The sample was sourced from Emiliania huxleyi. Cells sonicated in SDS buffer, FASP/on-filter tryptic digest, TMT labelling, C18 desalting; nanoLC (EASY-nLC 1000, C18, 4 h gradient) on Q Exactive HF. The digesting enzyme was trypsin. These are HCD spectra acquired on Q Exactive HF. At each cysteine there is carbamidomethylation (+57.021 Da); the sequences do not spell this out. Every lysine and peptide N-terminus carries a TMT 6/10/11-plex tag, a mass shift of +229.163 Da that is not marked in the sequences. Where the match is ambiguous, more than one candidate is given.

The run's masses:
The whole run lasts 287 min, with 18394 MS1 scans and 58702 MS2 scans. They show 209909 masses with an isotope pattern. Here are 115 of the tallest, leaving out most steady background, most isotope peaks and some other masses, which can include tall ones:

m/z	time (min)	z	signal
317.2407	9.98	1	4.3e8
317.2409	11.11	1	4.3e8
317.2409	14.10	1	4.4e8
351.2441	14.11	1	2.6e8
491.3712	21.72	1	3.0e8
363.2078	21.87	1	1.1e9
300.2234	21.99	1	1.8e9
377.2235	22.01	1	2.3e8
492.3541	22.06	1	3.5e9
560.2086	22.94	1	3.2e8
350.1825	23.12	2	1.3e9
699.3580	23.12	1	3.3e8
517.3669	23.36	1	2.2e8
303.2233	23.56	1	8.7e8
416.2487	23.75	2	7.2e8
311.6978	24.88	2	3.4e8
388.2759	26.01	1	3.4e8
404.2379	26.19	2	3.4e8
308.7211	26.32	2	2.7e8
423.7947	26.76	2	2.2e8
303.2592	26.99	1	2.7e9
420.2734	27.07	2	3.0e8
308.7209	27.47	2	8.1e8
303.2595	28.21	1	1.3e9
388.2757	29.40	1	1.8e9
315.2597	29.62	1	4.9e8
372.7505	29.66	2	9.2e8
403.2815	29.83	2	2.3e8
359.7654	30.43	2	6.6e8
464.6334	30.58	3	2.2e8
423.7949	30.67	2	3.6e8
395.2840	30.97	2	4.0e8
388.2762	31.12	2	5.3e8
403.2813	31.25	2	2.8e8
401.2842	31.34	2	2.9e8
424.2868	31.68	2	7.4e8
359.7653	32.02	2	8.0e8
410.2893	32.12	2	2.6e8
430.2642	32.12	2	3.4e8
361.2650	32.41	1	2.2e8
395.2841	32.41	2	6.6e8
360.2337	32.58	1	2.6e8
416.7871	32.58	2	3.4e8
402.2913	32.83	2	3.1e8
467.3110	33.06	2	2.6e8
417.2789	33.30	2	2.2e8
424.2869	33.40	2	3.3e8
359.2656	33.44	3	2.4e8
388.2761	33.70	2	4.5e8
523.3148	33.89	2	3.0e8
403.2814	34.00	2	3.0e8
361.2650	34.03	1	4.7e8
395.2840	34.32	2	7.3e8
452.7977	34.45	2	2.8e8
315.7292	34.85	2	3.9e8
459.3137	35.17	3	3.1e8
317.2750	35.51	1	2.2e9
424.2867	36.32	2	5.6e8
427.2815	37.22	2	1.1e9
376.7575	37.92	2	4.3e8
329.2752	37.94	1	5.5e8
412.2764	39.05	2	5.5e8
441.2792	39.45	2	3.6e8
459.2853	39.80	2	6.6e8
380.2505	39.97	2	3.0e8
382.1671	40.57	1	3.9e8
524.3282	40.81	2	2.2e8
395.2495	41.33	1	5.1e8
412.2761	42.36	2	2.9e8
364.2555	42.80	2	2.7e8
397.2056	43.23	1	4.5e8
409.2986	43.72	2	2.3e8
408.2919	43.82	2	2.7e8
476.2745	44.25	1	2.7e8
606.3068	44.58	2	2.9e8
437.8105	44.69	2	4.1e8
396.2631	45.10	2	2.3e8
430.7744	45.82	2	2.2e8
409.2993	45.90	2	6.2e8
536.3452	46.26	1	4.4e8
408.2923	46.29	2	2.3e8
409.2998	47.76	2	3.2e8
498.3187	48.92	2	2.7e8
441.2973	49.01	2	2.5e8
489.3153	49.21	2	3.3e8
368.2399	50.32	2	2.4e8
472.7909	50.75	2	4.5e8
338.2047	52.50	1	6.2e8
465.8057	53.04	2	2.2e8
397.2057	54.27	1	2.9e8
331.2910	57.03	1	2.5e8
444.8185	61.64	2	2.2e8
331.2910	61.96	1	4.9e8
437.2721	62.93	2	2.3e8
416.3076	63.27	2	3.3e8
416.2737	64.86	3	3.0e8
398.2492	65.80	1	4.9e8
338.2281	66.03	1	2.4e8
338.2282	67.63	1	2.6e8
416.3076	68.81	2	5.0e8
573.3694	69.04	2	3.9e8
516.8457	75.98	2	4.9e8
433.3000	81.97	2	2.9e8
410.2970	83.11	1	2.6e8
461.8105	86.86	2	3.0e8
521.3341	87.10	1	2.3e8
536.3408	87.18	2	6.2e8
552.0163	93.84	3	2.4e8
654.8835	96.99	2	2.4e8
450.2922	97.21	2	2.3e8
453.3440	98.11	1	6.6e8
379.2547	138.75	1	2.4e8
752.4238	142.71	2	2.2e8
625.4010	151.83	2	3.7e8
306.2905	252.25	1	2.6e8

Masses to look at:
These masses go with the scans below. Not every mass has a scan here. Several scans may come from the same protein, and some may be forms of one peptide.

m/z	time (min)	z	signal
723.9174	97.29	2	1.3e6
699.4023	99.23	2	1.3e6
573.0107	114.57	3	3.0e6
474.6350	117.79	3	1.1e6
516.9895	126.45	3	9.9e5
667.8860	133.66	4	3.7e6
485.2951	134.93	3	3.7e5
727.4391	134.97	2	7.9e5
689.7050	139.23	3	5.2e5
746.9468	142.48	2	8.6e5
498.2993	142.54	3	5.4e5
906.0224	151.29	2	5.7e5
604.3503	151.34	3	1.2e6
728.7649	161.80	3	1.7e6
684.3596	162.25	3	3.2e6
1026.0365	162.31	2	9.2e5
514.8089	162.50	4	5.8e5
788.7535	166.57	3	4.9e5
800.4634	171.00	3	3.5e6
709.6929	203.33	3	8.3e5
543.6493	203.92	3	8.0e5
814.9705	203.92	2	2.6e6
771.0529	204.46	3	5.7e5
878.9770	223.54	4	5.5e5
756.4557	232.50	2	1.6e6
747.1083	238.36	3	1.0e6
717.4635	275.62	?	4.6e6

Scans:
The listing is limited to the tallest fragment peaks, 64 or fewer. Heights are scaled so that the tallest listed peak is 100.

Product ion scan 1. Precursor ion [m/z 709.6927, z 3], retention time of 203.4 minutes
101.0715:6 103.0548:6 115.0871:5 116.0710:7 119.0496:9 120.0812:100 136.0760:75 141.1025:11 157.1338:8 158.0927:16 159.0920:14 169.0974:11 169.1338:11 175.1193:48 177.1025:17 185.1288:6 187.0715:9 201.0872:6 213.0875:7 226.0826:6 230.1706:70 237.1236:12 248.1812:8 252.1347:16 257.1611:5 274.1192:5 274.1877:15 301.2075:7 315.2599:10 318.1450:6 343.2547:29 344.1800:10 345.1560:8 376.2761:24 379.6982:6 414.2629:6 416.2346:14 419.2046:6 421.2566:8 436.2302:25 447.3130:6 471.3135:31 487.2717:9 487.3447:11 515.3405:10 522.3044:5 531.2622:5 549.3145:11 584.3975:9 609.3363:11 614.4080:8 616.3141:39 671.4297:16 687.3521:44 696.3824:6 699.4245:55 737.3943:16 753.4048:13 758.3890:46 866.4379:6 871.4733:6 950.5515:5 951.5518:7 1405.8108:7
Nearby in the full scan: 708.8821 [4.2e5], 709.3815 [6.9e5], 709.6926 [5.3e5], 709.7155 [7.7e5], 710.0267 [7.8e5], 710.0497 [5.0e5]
Top hit: ADAEAAIADGFEGASTFVR
ID confidence: 0.99
Peaks accounted for: y(1) = 175.12, y(2) = 274.19, y(3) = 421.26, y(4) = 522.30, y(5) = 609.34, y(7) = 737.39, y(8) = 866.44, b(1) = 301.21, b(2) = 416.23, b(3) = 487.27, b(4) = 616.31, b(5) = 687.35, b(6) = 758.39, b(7) = 871.47, y(1)-NH3 = 158.09, y(2)-NH3 = 257.16, immonium F = 120.08, cleaved tag = 230.17

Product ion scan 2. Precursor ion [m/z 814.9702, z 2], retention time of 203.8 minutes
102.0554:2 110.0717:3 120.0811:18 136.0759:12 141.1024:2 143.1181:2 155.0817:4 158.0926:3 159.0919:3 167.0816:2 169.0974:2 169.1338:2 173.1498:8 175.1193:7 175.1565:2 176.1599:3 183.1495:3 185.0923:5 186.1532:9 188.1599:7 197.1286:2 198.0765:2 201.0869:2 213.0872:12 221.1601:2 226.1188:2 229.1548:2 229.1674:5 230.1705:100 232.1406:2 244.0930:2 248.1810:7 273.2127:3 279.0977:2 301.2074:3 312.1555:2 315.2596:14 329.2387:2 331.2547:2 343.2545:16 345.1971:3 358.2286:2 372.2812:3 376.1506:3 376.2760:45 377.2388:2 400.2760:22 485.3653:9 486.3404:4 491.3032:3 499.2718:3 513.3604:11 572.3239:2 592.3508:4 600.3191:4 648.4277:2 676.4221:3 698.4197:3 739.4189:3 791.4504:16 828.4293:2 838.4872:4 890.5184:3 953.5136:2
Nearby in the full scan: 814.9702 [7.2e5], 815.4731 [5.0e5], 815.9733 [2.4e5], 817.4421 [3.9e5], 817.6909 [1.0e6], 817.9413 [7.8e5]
Top hit: LGLYDVFTDK
ID confidence: 0.99
Peaks accounted for: y(1) = 376.28, y(2) = 491.30, y(3) = 592.35, y(4) = 739.42, y(5) = 838.49, y(6) = 953.51, b(1) = 343.25, b(2) = 400.28, b(3) = 513.36, b(4) = 676.42, b(5) = 791.45, b(6) = 890.52, a(1) = 315.26, a(2) = 372.28, a(3) = 485.37, a(4) = 648.43, int(YD) = 279.10, immonium F = 120.08, immonium Y = 136.08, cleaved tag = 230.17

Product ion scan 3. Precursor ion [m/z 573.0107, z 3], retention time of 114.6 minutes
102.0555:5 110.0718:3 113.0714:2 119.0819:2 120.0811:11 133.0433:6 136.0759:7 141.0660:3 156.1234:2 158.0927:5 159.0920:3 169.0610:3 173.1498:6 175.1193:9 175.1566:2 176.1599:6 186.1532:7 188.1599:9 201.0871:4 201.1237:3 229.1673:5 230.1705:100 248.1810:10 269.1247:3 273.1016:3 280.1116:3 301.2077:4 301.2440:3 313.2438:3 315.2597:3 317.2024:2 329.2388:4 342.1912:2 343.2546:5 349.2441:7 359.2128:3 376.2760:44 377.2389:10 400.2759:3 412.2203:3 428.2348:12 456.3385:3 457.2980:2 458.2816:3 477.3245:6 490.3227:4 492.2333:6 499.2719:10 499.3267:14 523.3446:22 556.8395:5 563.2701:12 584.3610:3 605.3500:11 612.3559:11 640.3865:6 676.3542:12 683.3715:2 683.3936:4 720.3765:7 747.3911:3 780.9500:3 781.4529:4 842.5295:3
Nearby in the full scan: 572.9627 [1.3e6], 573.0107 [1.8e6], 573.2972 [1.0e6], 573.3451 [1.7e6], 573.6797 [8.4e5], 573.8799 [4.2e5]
Top hit: FLDDKYTK
ID confidence: 0.99
Peaks accounted for: y(1) = 376.28, y(2) = 477.32, y(3) = 640.39, y(4) 2+ = 499.33, y(5) 2+ = 556.84, b(1) = 377.24, b(2) = 490.32, b(3) = 605.35, b(4) = 720.38, a(1) = 349.24, immonium F = 120.08, immonium Y = 136.08, cleaved tag = 230.17

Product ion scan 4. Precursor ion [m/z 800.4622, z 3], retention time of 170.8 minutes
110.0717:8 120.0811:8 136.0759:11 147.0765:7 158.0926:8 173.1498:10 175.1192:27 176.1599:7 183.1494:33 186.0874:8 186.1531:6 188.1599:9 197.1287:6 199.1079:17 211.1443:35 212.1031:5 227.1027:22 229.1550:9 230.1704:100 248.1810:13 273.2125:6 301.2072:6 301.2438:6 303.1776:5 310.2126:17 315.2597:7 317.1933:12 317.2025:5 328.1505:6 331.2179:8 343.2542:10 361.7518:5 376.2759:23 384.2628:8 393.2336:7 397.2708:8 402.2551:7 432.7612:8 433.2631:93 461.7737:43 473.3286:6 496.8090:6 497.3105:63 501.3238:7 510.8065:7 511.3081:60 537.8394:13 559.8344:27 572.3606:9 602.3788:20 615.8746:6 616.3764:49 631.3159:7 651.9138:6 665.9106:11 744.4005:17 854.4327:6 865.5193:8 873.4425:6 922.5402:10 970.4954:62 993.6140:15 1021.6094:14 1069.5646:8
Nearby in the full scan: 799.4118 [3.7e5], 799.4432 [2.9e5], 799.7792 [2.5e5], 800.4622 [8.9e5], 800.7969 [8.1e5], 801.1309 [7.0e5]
Top hit: YKDGVPLVVPEINAEAAR
ID confidence: 0.99
Peaks accounted for: y(1) = 175.12, y(3) = 317.19, y(6) = 631.32, y(7) = 744.40, y(8) = 873.44, y(9) = 970.50, y(10) = 1069.56, b(1) = 393.23, b(3) = 865.52, b(3) 2+ = 433.26, b(4) = 922.54, b(4) 2+ = 461.77, b(5) = 1021.61, b(5) 2+ = 511.31, b(6) 2+ = 559.83, b(7) 2+ = 616.38, b(8) 2+ = 665.91, y(1)-NH3 = 158.09, a(5) = 993.61, int(PL-CO) = 183.15, int(NA) = 186.09, int(VP) = 197.13, int(PE-CO) = 199.11, int(PL) = 211.14, int(PE) = 227.10, int(VPL) = 310.21, immonium Y = 136.08, cleaved tag = 230.17

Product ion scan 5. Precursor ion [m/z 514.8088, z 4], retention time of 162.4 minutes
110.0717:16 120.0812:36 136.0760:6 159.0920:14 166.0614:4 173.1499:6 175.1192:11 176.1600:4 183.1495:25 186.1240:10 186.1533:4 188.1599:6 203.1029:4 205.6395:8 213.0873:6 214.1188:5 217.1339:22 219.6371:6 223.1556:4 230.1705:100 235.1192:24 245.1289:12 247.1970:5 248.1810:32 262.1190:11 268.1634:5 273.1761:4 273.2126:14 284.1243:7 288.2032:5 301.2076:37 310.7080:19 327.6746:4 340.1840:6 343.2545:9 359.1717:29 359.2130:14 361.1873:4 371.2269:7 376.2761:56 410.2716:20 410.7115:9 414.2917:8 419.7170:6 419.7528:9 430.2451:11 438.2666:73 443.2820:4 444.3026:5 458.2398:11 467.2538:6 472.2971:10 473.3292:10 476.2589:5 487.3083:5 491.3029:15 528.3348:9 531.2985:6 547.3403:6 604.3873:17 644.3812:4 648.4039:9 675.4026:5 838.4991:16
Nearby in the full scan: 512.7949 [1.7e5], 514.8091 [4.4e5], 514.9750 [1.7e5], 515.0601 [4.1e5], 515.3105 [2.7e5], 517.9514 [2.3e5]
Top hit: AHPLPFNVIPHIDK
ID confidence: 0.99
Peaks accounted for: y(1) = 376.28, y(2) = 491.30, y(3) = 604.39, y(4) 2+ = 371.23, y(5) = 838.50, y(5) 2+ = 419.75, b(1) = 301.21, b(2) = 438.27, b(2) 2+ = 219.64, b(3) 2+ = 268.16, b(4) = 648.40, a(1) = 273.21, a(2) = 410.27, int(PFN) = 359.17, int(FNV) = 361.19, int(PFNV) = 458.24, immonium H = 110.07, immonium F = 120.08, cleaved tag = 230.17

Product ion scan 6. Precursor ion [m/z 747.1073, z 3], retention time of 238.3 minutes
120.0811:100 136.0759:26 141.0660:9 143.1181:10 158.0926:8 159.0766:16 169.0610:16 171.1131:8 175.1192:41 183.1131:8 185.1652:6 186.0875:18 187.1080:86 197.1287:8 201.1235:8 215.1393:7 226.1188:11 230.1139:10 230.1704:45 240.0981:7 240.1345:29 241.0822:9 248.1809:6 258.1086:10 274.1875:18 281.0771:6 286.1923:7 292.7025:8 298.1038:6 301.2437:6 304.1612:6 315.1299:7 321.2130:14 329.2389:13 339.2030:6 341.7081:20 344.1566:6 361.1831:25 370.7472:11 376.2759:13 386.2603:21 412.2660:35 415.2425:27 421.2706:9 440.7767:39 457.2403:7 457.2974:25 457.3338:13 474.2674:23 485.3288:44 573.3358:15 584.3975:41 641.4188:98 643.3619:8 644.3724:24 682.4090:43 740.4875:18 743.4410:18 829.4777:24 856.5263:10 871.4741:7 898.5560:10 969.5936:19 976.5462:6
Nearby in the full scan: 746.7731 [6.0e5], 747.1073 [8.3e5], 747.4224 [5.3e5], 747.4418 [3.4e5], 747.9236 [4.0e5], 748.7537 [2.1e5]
Top hit: VGVVGVTGAVGQEIVAVLGER with an M+1 precursor
ID confidence: 0.99
Peaks accounted for: y(1) = 175.12, y(2) = 304.16, y(3) = 361.18, y(4) = 474.27, y(5) = 573.34, y(6) = 644.37, y(7) = 743.44, y(8) = 856.53, b(1) = 329.24, b(2) = 386.26, b(3) = 485.33, b(4) = 584.40, b(5) = 641.42, b(6) = 740.49, b(8) = 898.56, b(9) = 969.59, y(1)-NH3 = 158.09, y(3)-NH3 = 344.16, y(4)-NH3 = 457.24, a(1) = 301.24, a(3) = 457.33, int(TGA) = 230.11, int(GQE) = 315.13, cleaved tag = 230.17

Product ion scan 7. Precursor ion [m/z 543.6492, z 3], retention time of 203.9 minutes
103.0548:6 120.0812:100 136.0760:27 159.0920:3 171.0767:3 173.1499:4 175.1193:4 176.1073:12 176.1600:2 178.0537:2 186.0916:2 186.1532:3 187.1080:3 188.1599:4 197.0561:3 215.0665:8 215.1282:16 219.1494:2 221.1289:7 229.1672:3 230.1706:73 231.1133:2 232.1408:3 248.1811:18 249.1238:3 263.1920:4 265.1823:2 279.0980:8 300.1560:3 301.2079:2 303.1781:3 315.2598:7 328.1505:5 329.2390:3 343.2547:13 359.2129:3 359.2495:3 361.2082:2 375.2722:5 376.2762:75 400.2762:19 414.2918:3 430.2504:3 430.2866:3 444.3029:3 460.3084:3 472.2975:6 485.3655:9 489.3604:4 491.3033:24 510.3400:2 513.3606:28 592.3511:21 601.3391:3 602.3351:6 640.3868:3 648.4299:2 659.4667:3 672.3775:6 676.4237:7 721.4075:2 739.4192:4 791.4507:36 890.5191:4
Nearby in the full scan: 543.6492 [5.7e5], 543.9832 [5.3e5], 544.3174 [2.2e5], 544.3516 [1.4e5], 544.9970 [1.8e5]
The same neutral mass as scan 2, in a different charge state and at about the same time. The peaks in common include scan 2's b(3), b(4), b(5), b(6), y(1), y(2), y(3) and y(4).
Top hit: LGLYDVFTDK
ID confidence: 0.99
Peaks accounted for: y(1) = 376.28, y(2) = 491.30, y(3) = 592.35, y(4) = 739.42, b(1) = 343.25, b(2) = 400.28, b(3) = 513.36, b(4) = 676.42, b(5) = 791.45, b(6) = 890.52, y(1)-NH3 = 359.25, y(4)-H2O = 721.41, y(4)-H2O 2+ = 361.21, a(1) = 315.26, a(3) = 485.37, a(4) = 648.43, int(FT-CO) = 221.13, int(FT-H2O) = 231.11, int(FT) = 249.12, int(YD) = 279.10, immonium F = 120.08, immonium Y = 136.08, cleaved tag = 230.17

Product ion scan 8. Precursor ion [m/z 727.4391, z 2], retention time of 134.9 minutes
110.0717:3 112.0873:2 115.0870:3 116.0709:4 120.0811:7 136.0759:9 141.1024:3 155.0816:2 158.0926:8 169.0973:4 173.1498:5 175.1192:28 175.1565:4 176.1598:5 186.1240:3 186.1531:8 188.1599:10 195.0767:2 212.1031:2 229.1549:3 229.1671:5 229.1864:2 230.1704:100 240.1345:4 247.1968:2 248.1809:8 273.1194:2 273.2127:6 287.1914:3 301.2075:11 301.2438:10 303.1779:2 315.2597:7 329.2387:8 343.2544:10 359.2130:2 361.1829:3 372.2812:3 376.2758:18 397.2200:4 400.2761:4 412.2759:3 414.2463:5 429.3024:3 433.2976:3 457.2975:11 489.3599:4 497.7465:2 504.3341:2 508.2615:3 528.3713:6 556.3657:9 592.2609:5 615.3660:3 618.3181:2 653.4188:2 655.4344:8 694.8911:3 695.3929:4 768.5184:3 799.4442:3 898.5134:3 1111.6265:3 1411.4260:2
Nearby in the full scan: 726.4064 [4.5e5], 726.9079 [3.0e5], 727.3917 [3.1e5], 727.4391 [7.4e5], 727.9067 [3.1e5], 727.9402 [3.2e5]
Top hit: LNVVISANPAAR
ID confidence: 0.99
Peaks accounted for: y(1) = 175.12, y(4) = 414.25, y(8) = 799.44, y(9) = 898.51, y(11) = 1111.63, b(1) = 343.25, b(2) = 457.30, b(3) = 556.37, b(4) = 655.43, b(5) = 768.52, y(1)-NH3 = 158.09, y(4)-NH3 = 397.22, a(1) = 315.26, a(2) = 429.30, a(3) = 528.37, int(PAA) = 240.13, int(SAN) = 273.12, immonium R-NH3 = 112.09, cleaved tag = 230.17

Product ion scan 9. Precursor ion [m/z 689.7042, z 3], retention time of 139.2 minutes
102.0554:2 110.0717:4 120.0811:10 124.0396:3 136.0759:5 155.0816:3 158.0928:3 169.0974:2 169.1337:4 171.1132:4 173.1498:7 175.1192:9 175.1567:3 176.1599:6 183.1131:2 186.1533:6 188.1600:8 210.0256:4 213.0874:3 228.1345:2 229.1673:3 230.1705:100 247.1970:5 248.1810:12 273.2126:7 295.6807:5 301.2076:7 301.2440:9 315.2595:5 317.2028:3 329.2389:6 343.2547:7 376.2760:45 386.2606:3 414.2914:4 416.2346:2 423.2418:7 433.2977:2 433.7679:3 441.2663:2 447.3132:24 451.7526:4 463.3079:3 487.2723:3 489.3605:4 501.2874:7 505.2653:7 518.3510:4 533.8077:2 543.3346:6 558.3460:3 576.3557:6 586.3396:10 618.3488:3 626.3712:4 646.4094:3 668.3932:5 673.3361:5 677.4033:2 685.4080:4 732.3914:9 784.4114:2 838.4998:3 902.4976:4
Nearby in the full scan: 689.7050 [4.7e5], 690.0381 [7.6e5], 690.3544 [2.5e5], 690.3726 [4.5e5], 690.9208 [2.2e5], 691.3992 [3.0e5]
Top hit: AM(+15.99)GLNLGM(+15.99)LGGNTEAK
ID confidence: 0.99
Peaks accounted for: y(1) = 376.28, y(2) = 447.31, y(3) = 576.36, y(4) = 677.40, b(1) = 301.21, b(3) = 505.27, b(4) = 618.35, b(5) = 732.39, b(7) = 902.50, y(3)-H2O = 558.35, b(3)-CH4SO = 441.27, b(5)-CH4SO = 668.39, b(7)-CH4SO = 838.50, a(1) = 273.21, int(LGG) = 228.13, immonium E = 102.06, cleaved tag = 230.17

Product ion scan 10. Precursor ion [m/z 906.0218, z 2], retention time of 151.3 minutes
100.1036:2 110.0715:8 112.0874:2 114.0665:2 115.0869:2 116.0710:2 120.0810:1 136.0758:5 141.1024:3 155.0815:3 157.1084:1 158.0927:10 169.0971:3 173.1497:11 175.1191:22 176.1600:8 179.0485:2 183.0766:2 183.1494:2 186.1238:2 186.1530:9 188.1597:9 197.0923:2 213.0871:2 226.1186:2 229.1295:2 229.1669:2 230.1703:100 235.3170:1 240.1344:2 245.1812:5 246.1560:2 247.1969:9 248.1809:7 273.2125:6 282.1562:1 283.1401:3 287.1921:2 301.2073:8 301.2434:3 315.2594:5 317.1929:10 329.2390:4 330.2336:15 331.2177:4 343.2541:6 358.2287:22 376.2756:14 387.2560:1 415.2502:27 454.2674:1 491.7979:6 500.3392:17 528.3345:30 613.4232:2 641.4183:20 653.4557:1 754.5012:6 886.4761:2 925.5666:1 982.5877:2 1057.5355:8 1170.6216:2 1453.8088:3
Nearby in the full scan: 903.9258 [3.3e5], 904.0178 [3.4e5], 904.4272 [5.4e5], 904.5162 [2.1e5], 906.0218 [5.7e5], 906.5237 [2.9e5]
Top hit: QGLLLGNGVANVEAAR
ID confidence: 0.99
Peaks accounted for: y(1) = 175.12, y(2) = 246.16, y(3) = 317.19, y(9) = 886.48, y(11) = 1057.54, y(12) = 1170.62, y(15) = 1453.81, b(1) = 358.23, b(2) = 415.25, b(3) = 528.33, b(4) = 641.42, b(5) = 754.50, b(7) = 925.57, b(8) = 982.59, y(1)-H2O = 157.11, y(1)-NH3 = 158.09, y(2)-NH3 = 229.13, a(1) = 330.23, a(2) = 387.26, a(3) = 500.34, a(4) = 613.42, immonium R-NH3 = 112.09, cleaved tag = 230.17

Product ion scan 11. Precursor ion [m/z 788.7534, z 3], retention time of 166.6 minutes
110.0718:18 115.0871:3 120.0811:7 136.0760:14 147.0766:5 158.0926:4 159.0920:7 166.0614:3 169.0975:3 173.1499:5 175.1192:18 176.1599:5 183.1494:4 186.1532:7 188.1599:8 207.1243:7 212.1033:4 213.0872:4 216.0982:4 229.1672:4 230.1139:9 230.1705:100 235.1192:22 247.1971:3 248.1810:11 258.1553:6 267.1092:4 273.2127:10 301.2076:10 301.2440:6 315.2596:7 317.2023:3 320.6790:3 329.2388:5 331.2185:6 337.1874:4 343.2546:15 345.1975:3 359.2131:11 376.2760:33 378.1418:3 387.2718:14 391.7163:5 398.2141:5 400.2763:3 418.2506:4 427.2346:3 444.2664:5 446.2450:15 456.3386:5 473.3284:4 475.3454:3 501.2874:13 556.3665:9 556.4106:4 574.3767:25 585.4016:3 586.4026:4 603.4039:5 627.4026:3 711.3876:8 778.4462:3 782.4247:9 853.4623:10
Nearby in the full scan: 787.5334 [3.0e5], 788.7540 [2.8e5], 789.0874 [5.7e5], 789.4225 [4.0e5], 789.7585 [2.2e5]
Top hit: ESPPAAAPHEELQYLDLVR
ID confidence: 0.90
Peaks accounted for: y(1) = 175.12, y(3) = 387.27, y(6) = 778.45, b(1) = 359.21, b(2) = 446.25, b(5) = 711.39, b(6) = 782.42, b(7) = 853.46, y(1)-NH3 = 158.09, a(1) = 331.22, a(2) = 418.25, int(PPAA) = 337.19, immonium H = 110.07, immonium Y = 136.08, cleaved tag = 230.17

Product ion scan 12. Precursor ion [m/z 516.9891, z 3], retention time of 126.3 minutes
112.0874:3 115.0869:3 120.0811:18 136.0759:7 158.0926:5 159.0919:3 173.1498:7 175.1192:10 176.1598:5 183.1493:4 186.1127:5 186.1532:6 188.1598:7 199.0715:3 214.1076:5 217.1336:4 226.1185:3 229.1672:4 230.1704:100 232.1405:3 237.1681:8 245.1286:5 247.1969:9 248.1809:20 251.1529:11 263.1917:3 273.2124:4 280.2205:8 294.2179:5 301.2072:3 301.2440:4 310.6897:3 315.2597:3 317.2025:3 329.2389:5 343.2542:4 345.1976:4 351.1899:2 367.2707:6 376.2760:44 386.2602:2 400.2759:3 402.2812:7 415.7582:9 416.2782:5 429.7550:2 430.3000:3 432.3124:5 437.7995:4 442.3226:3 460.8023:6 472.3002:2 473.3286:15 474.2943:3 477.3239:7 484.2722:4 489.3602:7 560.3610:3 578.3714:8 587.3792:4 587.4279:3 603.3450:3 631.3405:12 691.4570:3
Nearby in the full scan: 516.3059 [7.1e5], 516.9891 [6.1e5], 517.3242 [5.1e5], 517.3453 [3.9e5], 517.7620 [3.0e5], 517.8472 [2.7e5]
Top hit: DRFPLLTTK
ID confidence: 0.90
Peaks accounted for: y(1) = 376.28, y(2) = 477.32, y(3) = 578.37, y(4) = 691.46, b(1) = 345.20, b(2) 2+ = 251.15, b(5) 2+ = 429.76, y(3)-H2O = 560.36, b(2)-NH3 = 484.27, b(3)-NH3 = 631.34, a(1) = 317.20, immonium R-NH3 = 112.09, immonium F = 120.08, cleaved tag = 230.17

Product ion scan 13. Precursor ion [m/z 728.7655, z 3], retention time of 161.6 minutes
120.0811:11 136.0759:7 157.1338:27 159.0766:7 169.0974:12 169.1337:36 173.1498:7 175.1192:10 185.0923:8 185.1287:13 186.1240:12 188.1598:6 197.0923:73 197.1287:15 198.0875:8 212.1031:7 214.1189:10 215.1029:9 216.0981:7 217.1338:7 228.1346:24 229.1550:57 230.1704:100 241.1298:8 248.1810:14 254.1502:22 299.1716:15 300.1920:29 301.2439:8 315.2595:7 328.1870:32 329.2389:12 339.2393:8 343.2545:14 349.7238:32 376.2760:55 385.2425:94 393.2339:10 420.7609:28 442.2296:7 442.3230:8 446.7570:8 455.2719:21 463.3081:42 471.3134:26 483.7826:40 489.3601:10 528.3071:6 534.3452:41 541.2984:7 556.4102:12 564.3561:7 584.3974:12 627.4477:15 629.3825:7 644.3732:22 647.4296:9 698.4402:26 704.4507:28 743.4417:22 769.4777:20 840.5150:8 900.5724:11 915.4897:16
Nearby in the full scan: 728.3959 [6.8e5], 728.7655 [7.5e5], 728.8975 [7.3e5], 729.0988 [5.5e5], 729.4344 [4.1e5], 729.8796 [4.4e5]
Top hit: IQLNAASGAAASPVGIASK
ID confidence: 0.99
Peaks accounted for: y(1) = 376.28, y(2) = 463.31, y(3) = 534.35, y(4) = 647.43, y(5) = 704.45, y(7) = 900.57, b(1) = 343.25, b(2) = 471.31, b(3) = 584.40, b(4) = 698.44, b(5) = 769.48, b(6) = 840.52, a(1) = 315.26, int(ASG-H2O) = 198.09, int(AAA) = 214.12, int(ASG) = 216.10, int(PVG) = 254.15, int(LNA) = 299.17, cleaved tag = 230.17

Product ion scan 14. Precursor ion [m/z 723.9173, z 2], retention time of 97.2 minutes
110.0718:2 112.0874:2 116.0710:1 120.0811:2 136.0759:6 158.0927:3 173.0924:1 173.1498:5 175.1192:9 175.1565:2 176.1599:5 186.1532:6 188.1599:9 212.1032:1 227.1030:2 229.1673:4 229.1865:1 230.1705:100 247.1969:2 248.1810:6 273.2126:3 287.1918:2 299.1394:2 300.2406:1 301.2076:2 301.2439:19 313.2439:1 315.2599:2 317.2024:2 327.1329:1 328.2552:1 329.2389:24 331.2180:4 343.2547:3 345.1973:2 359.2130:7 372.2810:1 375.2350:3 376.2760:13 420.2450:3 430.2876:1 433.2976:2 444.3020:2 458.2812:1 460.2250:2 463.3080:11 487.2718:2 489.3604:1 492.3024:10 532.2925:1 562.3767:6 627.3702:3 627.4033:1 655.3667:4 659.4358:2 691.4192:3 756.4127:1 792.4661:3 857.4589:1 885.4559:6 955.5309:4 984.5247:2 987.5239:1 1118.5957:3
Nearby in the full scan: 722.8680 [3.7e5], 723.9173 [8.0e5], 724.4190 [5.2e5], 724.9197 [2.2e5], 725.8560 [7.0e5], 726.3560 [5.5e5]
Top hit: VYYTEVSK
ID confidence: 0.99
Peaks accounted for: y(1) = 376.28, y(2) = 463.31, y(3) = 562.38, y(4) = 691.42, y(5) = 792.47, y(6) = 955.53, y(7) = 1118.60, b(1) = 329.24, b(2) = 492.30, b(3) = 655.37, b(4) = 756.41, b(5) = 885.46, b(6) = 984.52, a(1) = 301.24, a(3) = 627.37, a(5) = 857.46, immonium Y = 136.08, cleaved tag = 230.17

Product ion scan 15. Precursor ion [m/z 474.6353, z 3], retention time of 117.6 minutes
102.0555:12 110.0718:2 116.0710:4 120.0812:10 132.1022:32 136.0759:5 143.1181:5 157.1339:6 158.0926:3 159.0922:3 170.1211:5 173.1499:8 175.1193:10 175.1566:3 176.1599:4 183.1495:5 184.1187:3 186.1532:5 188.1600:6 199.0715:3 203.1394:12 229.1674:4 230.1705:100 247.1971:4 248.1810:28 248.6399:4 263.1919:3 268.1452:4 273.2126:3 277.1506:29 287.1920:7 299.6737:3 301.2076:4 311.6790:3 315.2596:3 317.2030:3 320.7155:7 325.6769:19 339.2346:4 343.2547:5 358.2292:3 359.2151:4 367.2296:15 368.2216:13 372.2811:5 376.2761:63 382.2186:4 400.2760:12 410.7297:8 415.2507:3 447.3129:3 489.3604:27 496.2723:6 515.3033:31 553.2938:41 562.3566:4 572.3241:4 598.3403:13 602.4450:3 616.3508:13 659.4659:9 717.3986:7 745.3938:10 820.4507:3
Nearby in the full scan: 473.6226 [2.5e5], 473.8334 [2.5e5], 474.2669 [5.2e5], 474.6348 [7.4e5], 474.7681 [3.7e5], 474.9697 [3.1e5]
Top hit: HEGPLGLLK
ID confidence: 0.99
Peaks accounted for: y(1) = 376.28, y(2) = 489.36, y(3) = 602.45, y(4) = 659.47, b(1) = 367.23, b(1) 2+ = 184.12, b(2) = 496.27, b(2) 2+ = 248.64, b(3) = 553.29, b(3) 2+ = 277.15, b(4) 2+ = 325.68, b(5) 2+ = 382.22, b(6) = 820.45, b(6) 2+ = 410.73, b(3)-H2O 2+ = 268.15, a(1) = 339.23, immonium E = 102.06, immonium H = 110.07, cleaved tag = 230.17

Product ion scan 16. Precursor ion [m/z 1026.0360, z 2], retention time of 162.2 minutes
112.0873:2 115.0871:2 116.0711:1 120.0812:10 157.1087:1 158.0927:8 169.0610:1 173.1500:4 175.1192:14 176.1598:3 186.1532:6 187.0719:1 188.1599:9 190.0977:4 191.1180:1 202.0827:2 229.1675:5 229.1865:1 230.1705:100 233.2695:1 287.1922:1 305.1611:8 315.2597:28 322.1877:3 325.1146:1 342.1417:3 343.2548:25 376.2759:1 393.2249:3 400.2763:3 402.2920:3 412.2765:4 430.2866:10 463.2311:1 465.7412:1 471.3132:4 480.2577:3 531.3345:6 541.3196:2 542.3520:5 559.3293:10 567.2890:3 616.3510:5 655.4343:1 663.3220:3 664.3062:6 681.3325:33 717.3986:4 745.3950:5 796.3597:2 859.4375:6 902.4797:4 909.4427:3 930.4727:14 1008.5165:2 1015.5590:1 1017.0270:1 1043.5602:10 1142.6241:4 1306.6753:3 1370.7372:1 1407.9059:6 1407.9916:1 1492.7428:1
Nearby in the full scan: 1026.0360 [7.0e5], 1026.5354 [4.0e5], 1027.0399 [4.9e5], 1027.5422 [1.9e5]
Top hit: ISEGEGGALVIDNSSAFR
ID confidence: 0.99
Peaks accounted for: y(1) = 175.12, y(2) = 322.19, y(3) = 393.22, y(4) = 480.26, y(5) = 567.29, y(6) = 681.33, y(7) = 796.36, y(8) = 909.44, y(9) = 1008.52, y(13) = 1306.68, y(15) = 1492.74, b(1) = 343.25, b(2) = 430.29, b(3) = 559.33, b(4) = 616.35, b(5) = 745.40, b(7) = 859.44, b(8) = 930.47, b(9) = 1043.56, b(10) = 1142.62, b(12) = 1370.74, y(1)-H2O = 157.11, y(1)-NH3 = 158.09, y(2)-NH3 = 305.16, y(4)-NH3 = 463.23, y(6)-H2O = 663.32, y(6)-NH3 = 664.31, b(2)-H2O = 412.28, b(3)-H2O = 541.32, a(1) = 315.26, a(2) = 402.29, a(3) = 531.33, a(5) = 717.40, a(8) = 902.48, a(9) = 1015.56, p-H2O 2+ = 1017.03, int(EG-H2O) = 169.06, int(EG) = 187.07, int(NS) = 202.08, immonium R-NH3 = 112.09, immonium F = 120.08, cleaved tag = 230.17

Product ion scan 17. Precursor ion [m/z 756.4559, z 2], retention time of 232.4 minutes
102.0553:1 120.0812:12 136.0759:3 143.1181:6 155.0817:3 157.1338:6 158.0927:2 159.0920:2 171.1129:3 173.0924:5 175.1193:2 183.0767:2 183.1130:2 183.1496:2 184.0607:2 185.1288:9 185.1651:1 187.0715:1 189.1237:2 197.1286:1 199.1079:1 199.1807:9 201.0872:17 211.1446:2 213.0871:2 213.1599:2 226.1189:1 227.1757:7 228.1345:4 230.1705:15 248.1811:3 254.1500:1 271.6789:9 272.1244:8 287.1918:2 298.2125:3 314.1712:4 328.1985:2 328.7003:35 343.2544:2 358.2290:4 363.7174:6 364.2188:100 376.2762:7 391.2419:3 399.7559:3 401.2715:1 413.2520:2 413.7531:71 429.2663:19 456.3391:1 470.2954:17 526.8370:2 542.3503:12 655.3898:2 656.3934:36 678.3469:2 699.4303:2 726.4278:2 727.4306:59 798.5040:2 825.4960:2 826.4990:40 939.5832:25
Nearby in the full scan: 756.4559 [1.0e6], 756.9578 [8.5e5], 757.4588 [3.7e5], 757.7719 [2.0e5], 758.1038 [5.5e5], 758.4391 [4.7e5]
Top hit: GAALNAVLIAEAVA
ID confidence: 0.98
Peaks accounted for: y(2) = 189.12, b(1) = 287.19, b(2) = 358.23, b(3) = 429.27, b(4) = 542.35, b(5) = 656.39, b(6) = 727.43, b(7) = 826.50, b(8) = 939.58, y(2)-H2O = 171.11, a(3) = 401.27, a(7) = 798.50, int(AEA) = 272.12, int(LIA) = 298.21, int(IAE) = 314.17, immonium E = 102.06, cleaved tag = 230.17

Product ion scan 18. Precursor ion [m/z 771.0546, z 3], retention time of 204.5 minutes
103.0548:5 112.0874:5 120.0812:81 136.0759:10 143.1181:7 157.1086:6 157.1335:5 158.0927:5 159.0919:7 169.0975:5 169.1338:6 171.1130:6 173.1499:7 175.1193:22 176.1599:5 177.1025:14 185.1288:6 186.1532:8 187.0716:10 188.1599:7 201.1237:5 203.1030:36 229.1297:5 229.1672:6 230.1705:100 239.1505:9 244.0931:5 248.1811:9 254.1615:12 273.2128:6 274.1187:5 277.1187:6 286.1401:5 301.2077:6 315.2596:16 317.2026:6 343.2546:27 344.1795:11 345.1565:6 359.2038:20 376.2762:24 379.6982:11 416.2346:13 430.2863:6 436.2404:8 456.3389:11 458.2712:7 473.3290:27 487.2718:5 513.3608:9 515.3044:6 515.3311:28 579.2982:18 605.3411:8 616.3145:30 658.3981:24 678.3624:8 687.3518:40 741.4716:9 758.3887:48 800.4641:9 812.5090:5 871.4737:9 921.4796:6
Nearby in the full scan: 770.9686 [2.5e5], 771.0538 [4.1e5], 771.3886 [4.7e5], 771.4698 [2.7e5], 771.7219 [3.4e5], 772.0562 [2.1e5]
Compared with scan 1, this peptide measures about 184.09 Da heavier. Recurring here: scan 1's b(1), b(2), b(3), b(4), b(5), b(6) and b(7). Shifted by that mass: that scan's y(1) to 359.20 (y(3) here), y(2) to 458.27 (y(4) here), y(3) to 605.34 (y(5) here), y(7) to 921.48 (y(9) here).
Top hit: ADAEAAIADGFEGASTFVRPS
ID confidence: 0.99
Peaks accounted for: y(2) = 203.10, y(3) = 359.20, y(4) = 458.27, y(5) = 605.34, y(9) = 921.48, b(1) = 301.21, b(2) = 416.23, b(3) = 487.27, b(4) = 616.31, b(5) = 687.35, b(6) = 758.39, b(7) = 871.47, a(1) = 273.21, int(ADG) = 244.09, immonium R-NH3 = 112.09, immonium F = 120.08, cleaved tag = 230.17

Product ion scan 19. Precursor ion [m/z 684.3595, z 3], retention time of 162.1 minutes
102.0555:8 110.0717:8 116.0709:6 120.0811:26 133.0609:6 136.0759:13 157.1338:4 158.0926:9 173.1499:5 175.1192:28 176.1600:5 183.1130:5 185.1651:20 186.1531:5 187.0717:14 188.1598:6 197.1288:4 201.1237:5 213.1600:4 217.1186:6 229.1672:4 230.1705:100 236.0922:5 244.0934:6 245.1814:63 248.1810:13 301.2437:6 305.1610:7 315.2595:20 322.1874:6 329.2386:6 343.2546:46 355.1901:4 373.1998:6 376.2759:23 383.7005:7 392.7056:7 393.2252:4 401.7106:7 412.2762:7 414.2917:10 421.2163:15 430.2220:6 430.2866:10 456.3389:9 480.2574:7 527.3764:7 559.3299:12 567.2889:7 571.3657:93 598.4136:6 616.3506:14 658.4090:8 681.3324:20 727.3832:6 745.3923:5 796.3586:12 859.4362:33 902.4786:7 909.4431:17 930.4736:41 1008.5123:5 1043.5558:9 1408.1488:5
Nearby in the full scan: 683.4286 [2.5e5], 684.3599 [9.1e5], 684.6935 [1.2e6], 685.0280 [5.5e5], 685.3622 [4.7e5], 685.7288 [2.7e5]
Same neutral mass as scan 16, at another charge and at about the same time. Shared peaks include that scan's y(2), y(3), y(4), y(5), y(6), y(7), y(8) and y(9).
Top hit: ISEGEGGALVIDNSSAFR
ID confidence: 0.99
Peaks accounted for: y(1) = 175.12, y(2) = 322.19, y(3) = 393.23, y(4) = 480.26, y(5) = 567.29, y(6) = 681.33, y(7) = 796.36, y(8) = 909.44, y(9) = 1008.51, b(1) = 343.25, b(2) = 430.29, b(3) = 559.33, b(4) = 616.35, b(5) = 745.39, b(7) = 859.44, b(8) = 930.47, b(9) = 1043.56, y(1)-NH3 = 158.09, y(2)-NH3 = 305.16, b(2)-H2O = 412.28, b(5)-H2O = 727.38, a(1) = 315.26, a(8) = 902.48, int(GEG) = 244.09, immonium E = 102.06, immonium F = 120.08, cleaved tag = 230.17

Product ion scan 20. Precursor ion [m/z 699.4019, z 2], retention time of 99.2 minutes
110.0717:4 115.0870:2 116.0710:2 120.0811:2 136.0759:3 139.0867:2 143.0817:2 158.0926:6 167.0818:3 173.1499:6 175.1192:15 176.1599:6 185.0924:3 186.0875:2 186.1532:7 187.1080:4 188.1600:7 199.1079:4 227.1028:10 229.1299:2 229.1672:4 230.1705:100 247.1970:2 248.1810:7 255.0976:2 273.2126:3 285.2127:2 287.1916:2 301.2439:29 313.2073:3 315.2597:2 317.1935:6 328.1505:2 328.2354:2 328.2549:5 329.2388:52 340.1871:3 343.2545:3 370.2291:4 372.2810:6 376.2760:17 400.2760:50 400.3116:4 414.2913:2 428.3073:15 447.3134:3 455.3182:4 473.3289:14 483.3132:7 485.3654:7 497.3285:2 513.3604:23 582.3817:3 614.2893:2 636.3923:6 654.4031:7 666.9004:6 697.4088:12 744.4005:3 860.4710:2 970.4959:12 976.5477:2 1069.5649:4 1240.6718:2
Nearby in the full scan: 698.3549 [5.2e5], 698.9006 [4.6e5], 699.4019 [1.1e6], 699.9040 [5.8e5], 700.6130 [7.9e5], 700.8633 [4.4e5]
Relative to scan 4, this peptide measures about 1001.58 Da lighter. Recurring here: that scan's y(1), y(3), y(7), y(9) and y(10).
Top hit: VVPEINAEAAR
ID confidence: 0.99
Peaks accounted for: y(1) = 175.12, y(3) = 317.19, y(7) = 744.40, y(9) = 970.50, y(10) = 1069.56, b(1) = 329.24, b(2) = 428.31, b(4) = 654.40, y(1)-NH3 = 158.09, y(2)-NH3 = 229.13, y(6)-NH3 = 614.29, b(4)-H2O = 636.39, a(1) = 301.24, a(2) = 400.31, int(PEI) = 340.19, cleaved tag = 230.17

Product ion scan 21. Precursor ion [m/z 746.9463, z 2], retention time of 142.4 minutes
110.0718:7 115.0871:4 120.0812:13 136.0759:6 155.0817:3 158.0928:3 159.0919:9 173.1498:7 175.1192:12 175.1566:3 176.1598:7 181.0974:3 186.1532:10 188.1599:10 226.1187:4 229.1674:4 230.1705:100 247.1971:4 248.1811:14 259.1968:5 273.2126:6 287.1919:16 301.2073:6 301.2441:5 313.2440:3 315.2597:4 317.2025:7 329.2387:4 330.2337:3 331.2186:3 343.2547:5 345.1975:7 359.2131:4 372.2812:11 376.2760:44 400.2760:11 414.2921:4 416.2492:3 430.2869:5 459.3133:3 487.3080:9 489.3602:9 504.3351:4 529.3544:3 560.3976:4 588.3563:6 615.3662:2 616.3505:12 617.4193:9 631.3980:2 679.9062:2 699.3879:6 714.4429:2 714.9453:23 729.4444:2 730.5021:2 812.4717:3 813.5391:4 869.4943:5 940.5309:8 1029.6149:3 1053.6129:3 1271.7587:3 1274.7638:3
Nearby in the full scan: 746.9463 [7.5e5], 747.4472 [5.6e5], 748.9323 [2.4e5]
Top hit: GLSEM(+15.99)LGALK
ID confidence: 0.99
Peaks accounted for: y(1) = 376.28, y(2) = 489.36, y(3) = 560.40, y(4) = 617.42, y(5) = 730.50, b(1) = 287.19, b(2) = 400.28, b(3) = 487.31, b(4) = 616.35, y(6)-CH4SO = 813.54, y(8)-CH4SO = 1029.61, b(5)-CH4SO = 699.39, b(6)-CH4SO = 812.47, b(7)-CH4SO = 869.49, b(8)-CH4SO = 940.53, b(9)-CH4SO = 1053.61, a(1) = 259.20, a(2) = 372.28, a(3) = 459.31, a(4) = 588.36, p-CH4SO 2+ = 714.95, cleaved tag = 230.17

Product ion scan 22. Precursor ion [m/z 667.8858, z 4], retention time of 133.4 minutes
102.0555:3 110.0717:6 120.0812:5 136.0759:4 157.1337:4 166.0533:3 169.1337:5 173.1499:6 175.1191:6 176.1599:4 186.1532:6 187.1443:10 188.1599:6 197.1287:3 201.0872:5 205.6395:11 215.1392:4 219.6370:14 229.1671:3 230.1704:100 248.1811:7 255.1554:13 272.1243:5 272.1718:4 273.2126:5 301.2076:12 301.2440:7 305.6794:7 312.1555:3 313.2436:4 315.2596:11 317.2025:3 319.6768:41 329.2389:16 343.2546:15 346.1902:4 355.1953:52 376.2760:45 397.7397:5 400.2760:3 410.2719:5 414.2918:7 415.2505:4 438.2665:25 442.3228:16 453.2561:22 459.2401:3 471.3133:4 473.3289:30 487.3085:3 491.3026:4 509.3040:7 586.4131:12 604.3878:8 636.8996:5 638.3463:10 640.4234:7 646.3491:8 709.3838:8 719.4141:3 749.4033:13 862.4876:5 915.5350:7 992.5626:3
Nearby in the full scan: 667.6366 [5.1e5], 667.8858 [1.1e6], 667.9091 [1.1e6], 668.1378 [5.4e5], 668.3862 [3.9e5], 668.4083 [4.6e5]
Top hit: AHAEAITIETEKPVDLDK with an M+1 precursor
ID confidence: 0.99
Peaks accounted for: y(1) = 376.28, y(2) = 491.30, y(3) = 604.39, y(4) = 719.41, y(6) = 915.54, y(7) 2+ = 636.90, b(1) = 301.21, b(2) = 438.27, b(2) 2+ = 219.64, b(3) = 509.30, b(3) 2+ = 255.16, b(4) = 638.35, b(4) 2+ = 319.68, b(5) = 709.38, b(5) 2+ = 355.20, b(5)-H2O 2+ = 346.19, b(7)-H2O 2+ = 453.26, a(1) = 273.21, a(2) = 410.27, int(PV-CO) = 169.13, int(IT-CO) = 187.14, int(PV) = 197.13, int(AE) = 201.09, int(IT) = 215.14, int(AEA) = 272.12, int(PVD) = 312.16, int(EK) = 487.31, immonium E = 102.06, immonium H = 110.07, cleaved tag = 230.17

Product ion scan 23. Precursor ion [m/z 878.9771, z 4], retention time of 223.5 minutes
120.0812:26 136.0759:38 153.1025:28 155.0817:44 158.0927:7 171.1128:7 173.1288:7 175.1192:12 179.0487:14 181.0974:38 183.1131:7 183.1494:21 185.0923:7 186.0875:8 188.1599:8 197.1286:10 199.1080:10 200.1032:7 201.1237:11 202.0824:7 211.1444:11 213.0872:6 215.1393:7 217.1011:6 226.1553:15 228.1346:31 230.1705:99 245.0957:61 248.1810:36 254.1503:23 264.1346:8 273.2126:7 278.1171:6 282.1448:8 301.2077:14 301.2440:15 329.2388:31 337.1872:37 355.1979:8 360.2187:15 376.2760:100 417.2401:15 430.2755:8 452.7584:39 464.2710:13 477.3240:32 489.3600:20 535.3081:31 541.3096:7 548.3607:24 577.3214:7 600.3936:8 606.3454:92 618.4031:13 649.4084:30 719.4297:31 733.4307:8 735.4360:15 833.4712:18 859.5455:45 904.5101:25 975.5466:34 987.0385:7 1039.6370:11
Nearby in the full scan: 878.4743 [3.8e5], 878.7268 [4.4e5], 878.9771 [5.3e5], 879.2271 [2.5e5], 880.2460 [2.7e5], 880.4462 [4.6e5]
Top hit: AYAALNAAPGVTVADDLSSNLYPM(+15.99)PLTATK with an M+3 precursor
ID confidence: 0.75
Could also be: AYAALNAAP(+15.99)GVTVADDLSSNLYPMPLTATK with an M+3 precursor (prob. 0.15)
These differ only in where the modification sits.
Peaks accounted for, taking the likeliest candidate: y(1) = 376.28, y(2) = 477.32, y(3) = 548.36, y(4) = 649.41, y(6) = 859.55, y(6) 2+ = 430.28, b(1) = 301.21, b(2) = 464.27, b(3) = 535.31, b(4) = 606.35, b(5) = 719.43, b(6) = 833.47, b(7) = 904.51, b(8) = 975.55, y(8)-CH4SO = 1039.64, a(1) = 273.21, int(PGV) = 254.15, int(PGVT) = 355.20, immonium Y = 136.08, cleaved tag = 230.17

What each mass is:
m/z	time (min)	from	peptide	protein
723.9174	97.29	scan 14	VYYTEVSK	Bifunctional dihydrofolate reductase-thymidylate synthase (R1BUZ9)
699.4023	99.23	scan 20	VVPEINAEAAR	aspartate-semialdehyde dehydrogenase (A0A7S3TXC3)
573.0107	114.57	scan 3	FLDDKYTK	aspartate-semialdehyde dehydrogenase (A0A7S3TXC3)
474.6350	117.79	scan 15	HEGPLGLLK	OMT1
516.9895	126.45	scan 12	DRFPLLTTK	Bifunctional dihydrofolate reductase-thymidylate synthase (R1BUZ9)
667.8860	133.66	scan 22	AHAEAITIETEKPVDLDK with an M+1 precursor	aspartate-semialdehyde dehydrogenase (A0A7S3TXC3)
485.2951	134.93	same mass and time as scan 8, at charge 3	LNVVISANPAAR	Bifunctional dihydrofolate reductase-thymidylate synthase (R1BUZ9)
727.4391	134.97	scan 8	LNVVISANPAAR	Bifunctional dihydrofolate reductase-thymidylate synthase (R1BUZ9)
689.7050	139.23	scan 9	AM(+15.99)GLNLGM(+15.99)LGGNTEAK	OMT1
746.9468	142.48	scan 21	GLSEM(+15.99)LGALK	NAD(P)-binding domain-containing protein (A0A7S3VWQ3)
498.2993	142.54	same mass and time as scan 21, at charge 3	GLSEM(+15.99)LGALK	NAD(P)-binding domain-containing protein (A0A7S3VWQ3)
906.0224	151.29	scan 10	QGLLLGNGVANVEAAR	NAD(P)-binding domain-containing protein (A0A7S3VWQ3)
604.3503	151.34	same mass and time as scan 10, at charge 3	QGLLLGNGVANVEAAR	NAD(P)-binding domain-containing protein (A0A7S3VWQ3)
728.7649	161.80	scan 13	IQLNAASGAAASPVGIASK	OMT1
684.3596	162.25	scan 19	ISEGEGGALVIDNSSAFR	aspartate-semialdehyde dehydrogenase (A0A7S3TXC3)
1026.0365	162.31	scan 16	ISEGEGGALVIDNSSAFR	aspartate-semialdehyde dehydrogenase (A0A7S3TXC3)
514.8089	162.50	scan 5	AHPLPFNVIPHIDK	aspartate-semialdehyde dehydrogenase (A0A7S3TXC3)
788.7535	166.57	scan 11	ESPPAAAPHEELQYLDLVR	Bifunctional dihydrofolate reductase-thymidylate synthase (R1BUZ9)
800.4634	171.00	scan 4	YKDGVPLVVPEINAEAAR	aspartate-semialdehyde dehydrogenase (A0A7S3TXC3)
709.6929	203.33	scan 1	ADAEAAIADGFEGASTFVR	NAD(P)-binding domain-containing protein (A0A7S3VWQ3)
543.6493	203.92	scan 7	LGLYDVFTDK	OMT1
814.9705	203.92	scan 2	LGLYDVFTDK	OMT1
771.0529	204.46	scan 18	ADAEAAIADGFEGASTFVRPS	NAD(P)-binding domain-containing protein (A0A7S3VWQ3)
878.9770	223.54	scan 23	AYAALNAAPGVTVADDLSSNLYPM(+15.99)PLTATK with an M+3 precursor (site uncertain)	aspartate-semialdehyde dehydrogenase (A0A7S3TXC3)
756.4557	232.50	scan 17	GAALNAVLIAEAVA	aspartate-semialdehyde dehydrogenase (A0A7S3TXC3)
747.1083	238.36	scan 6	VGVVGVTGAVGQEIVAVLGER with an M+1 precursor	aspartate-semialdehyde dehydrogenase (A0A7S3TXC3)
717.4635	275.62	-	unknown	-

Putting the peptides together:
- Scans 1, 10, 18 and 21: 4 peptides of NAD(P)-binding domain-containing protein (EHUX00137_LOCUS26, A0A7S3VWQ3). These scans cover residues 107-122, 160-180 and 270-279 of its 290 residues.
- Scans 2, 7, 9, 13 and 15: 4 peptides of 2-oxoglutarate/malate translocator (OMT1, R1F206). These scans cover residues 63-81, 110-119, 186-194 and 203-218 of its 328 residues.
- Scans 3, 4, 5, 6, 16, 17, 19, 20, 22 and 23: 9 peptides of aspartate-semialdehyde dehydrogenase (EHUX00137_LOCUS45831, A0A7S3TXC3). These scans cover residues 104-124, 183-218, 289-310, 342-389 and 421-434 of its 434 residues.
- Scans 8, 11, 12 and 14: 4 peptides of Bifunctional dihydrofolate reductase-thymidylate synthase (EMIHUDRAFT_451981, R1BUZ9). These scans cover residues 81-92, 148-155, 232-250 and 281-289 of its 495 residues.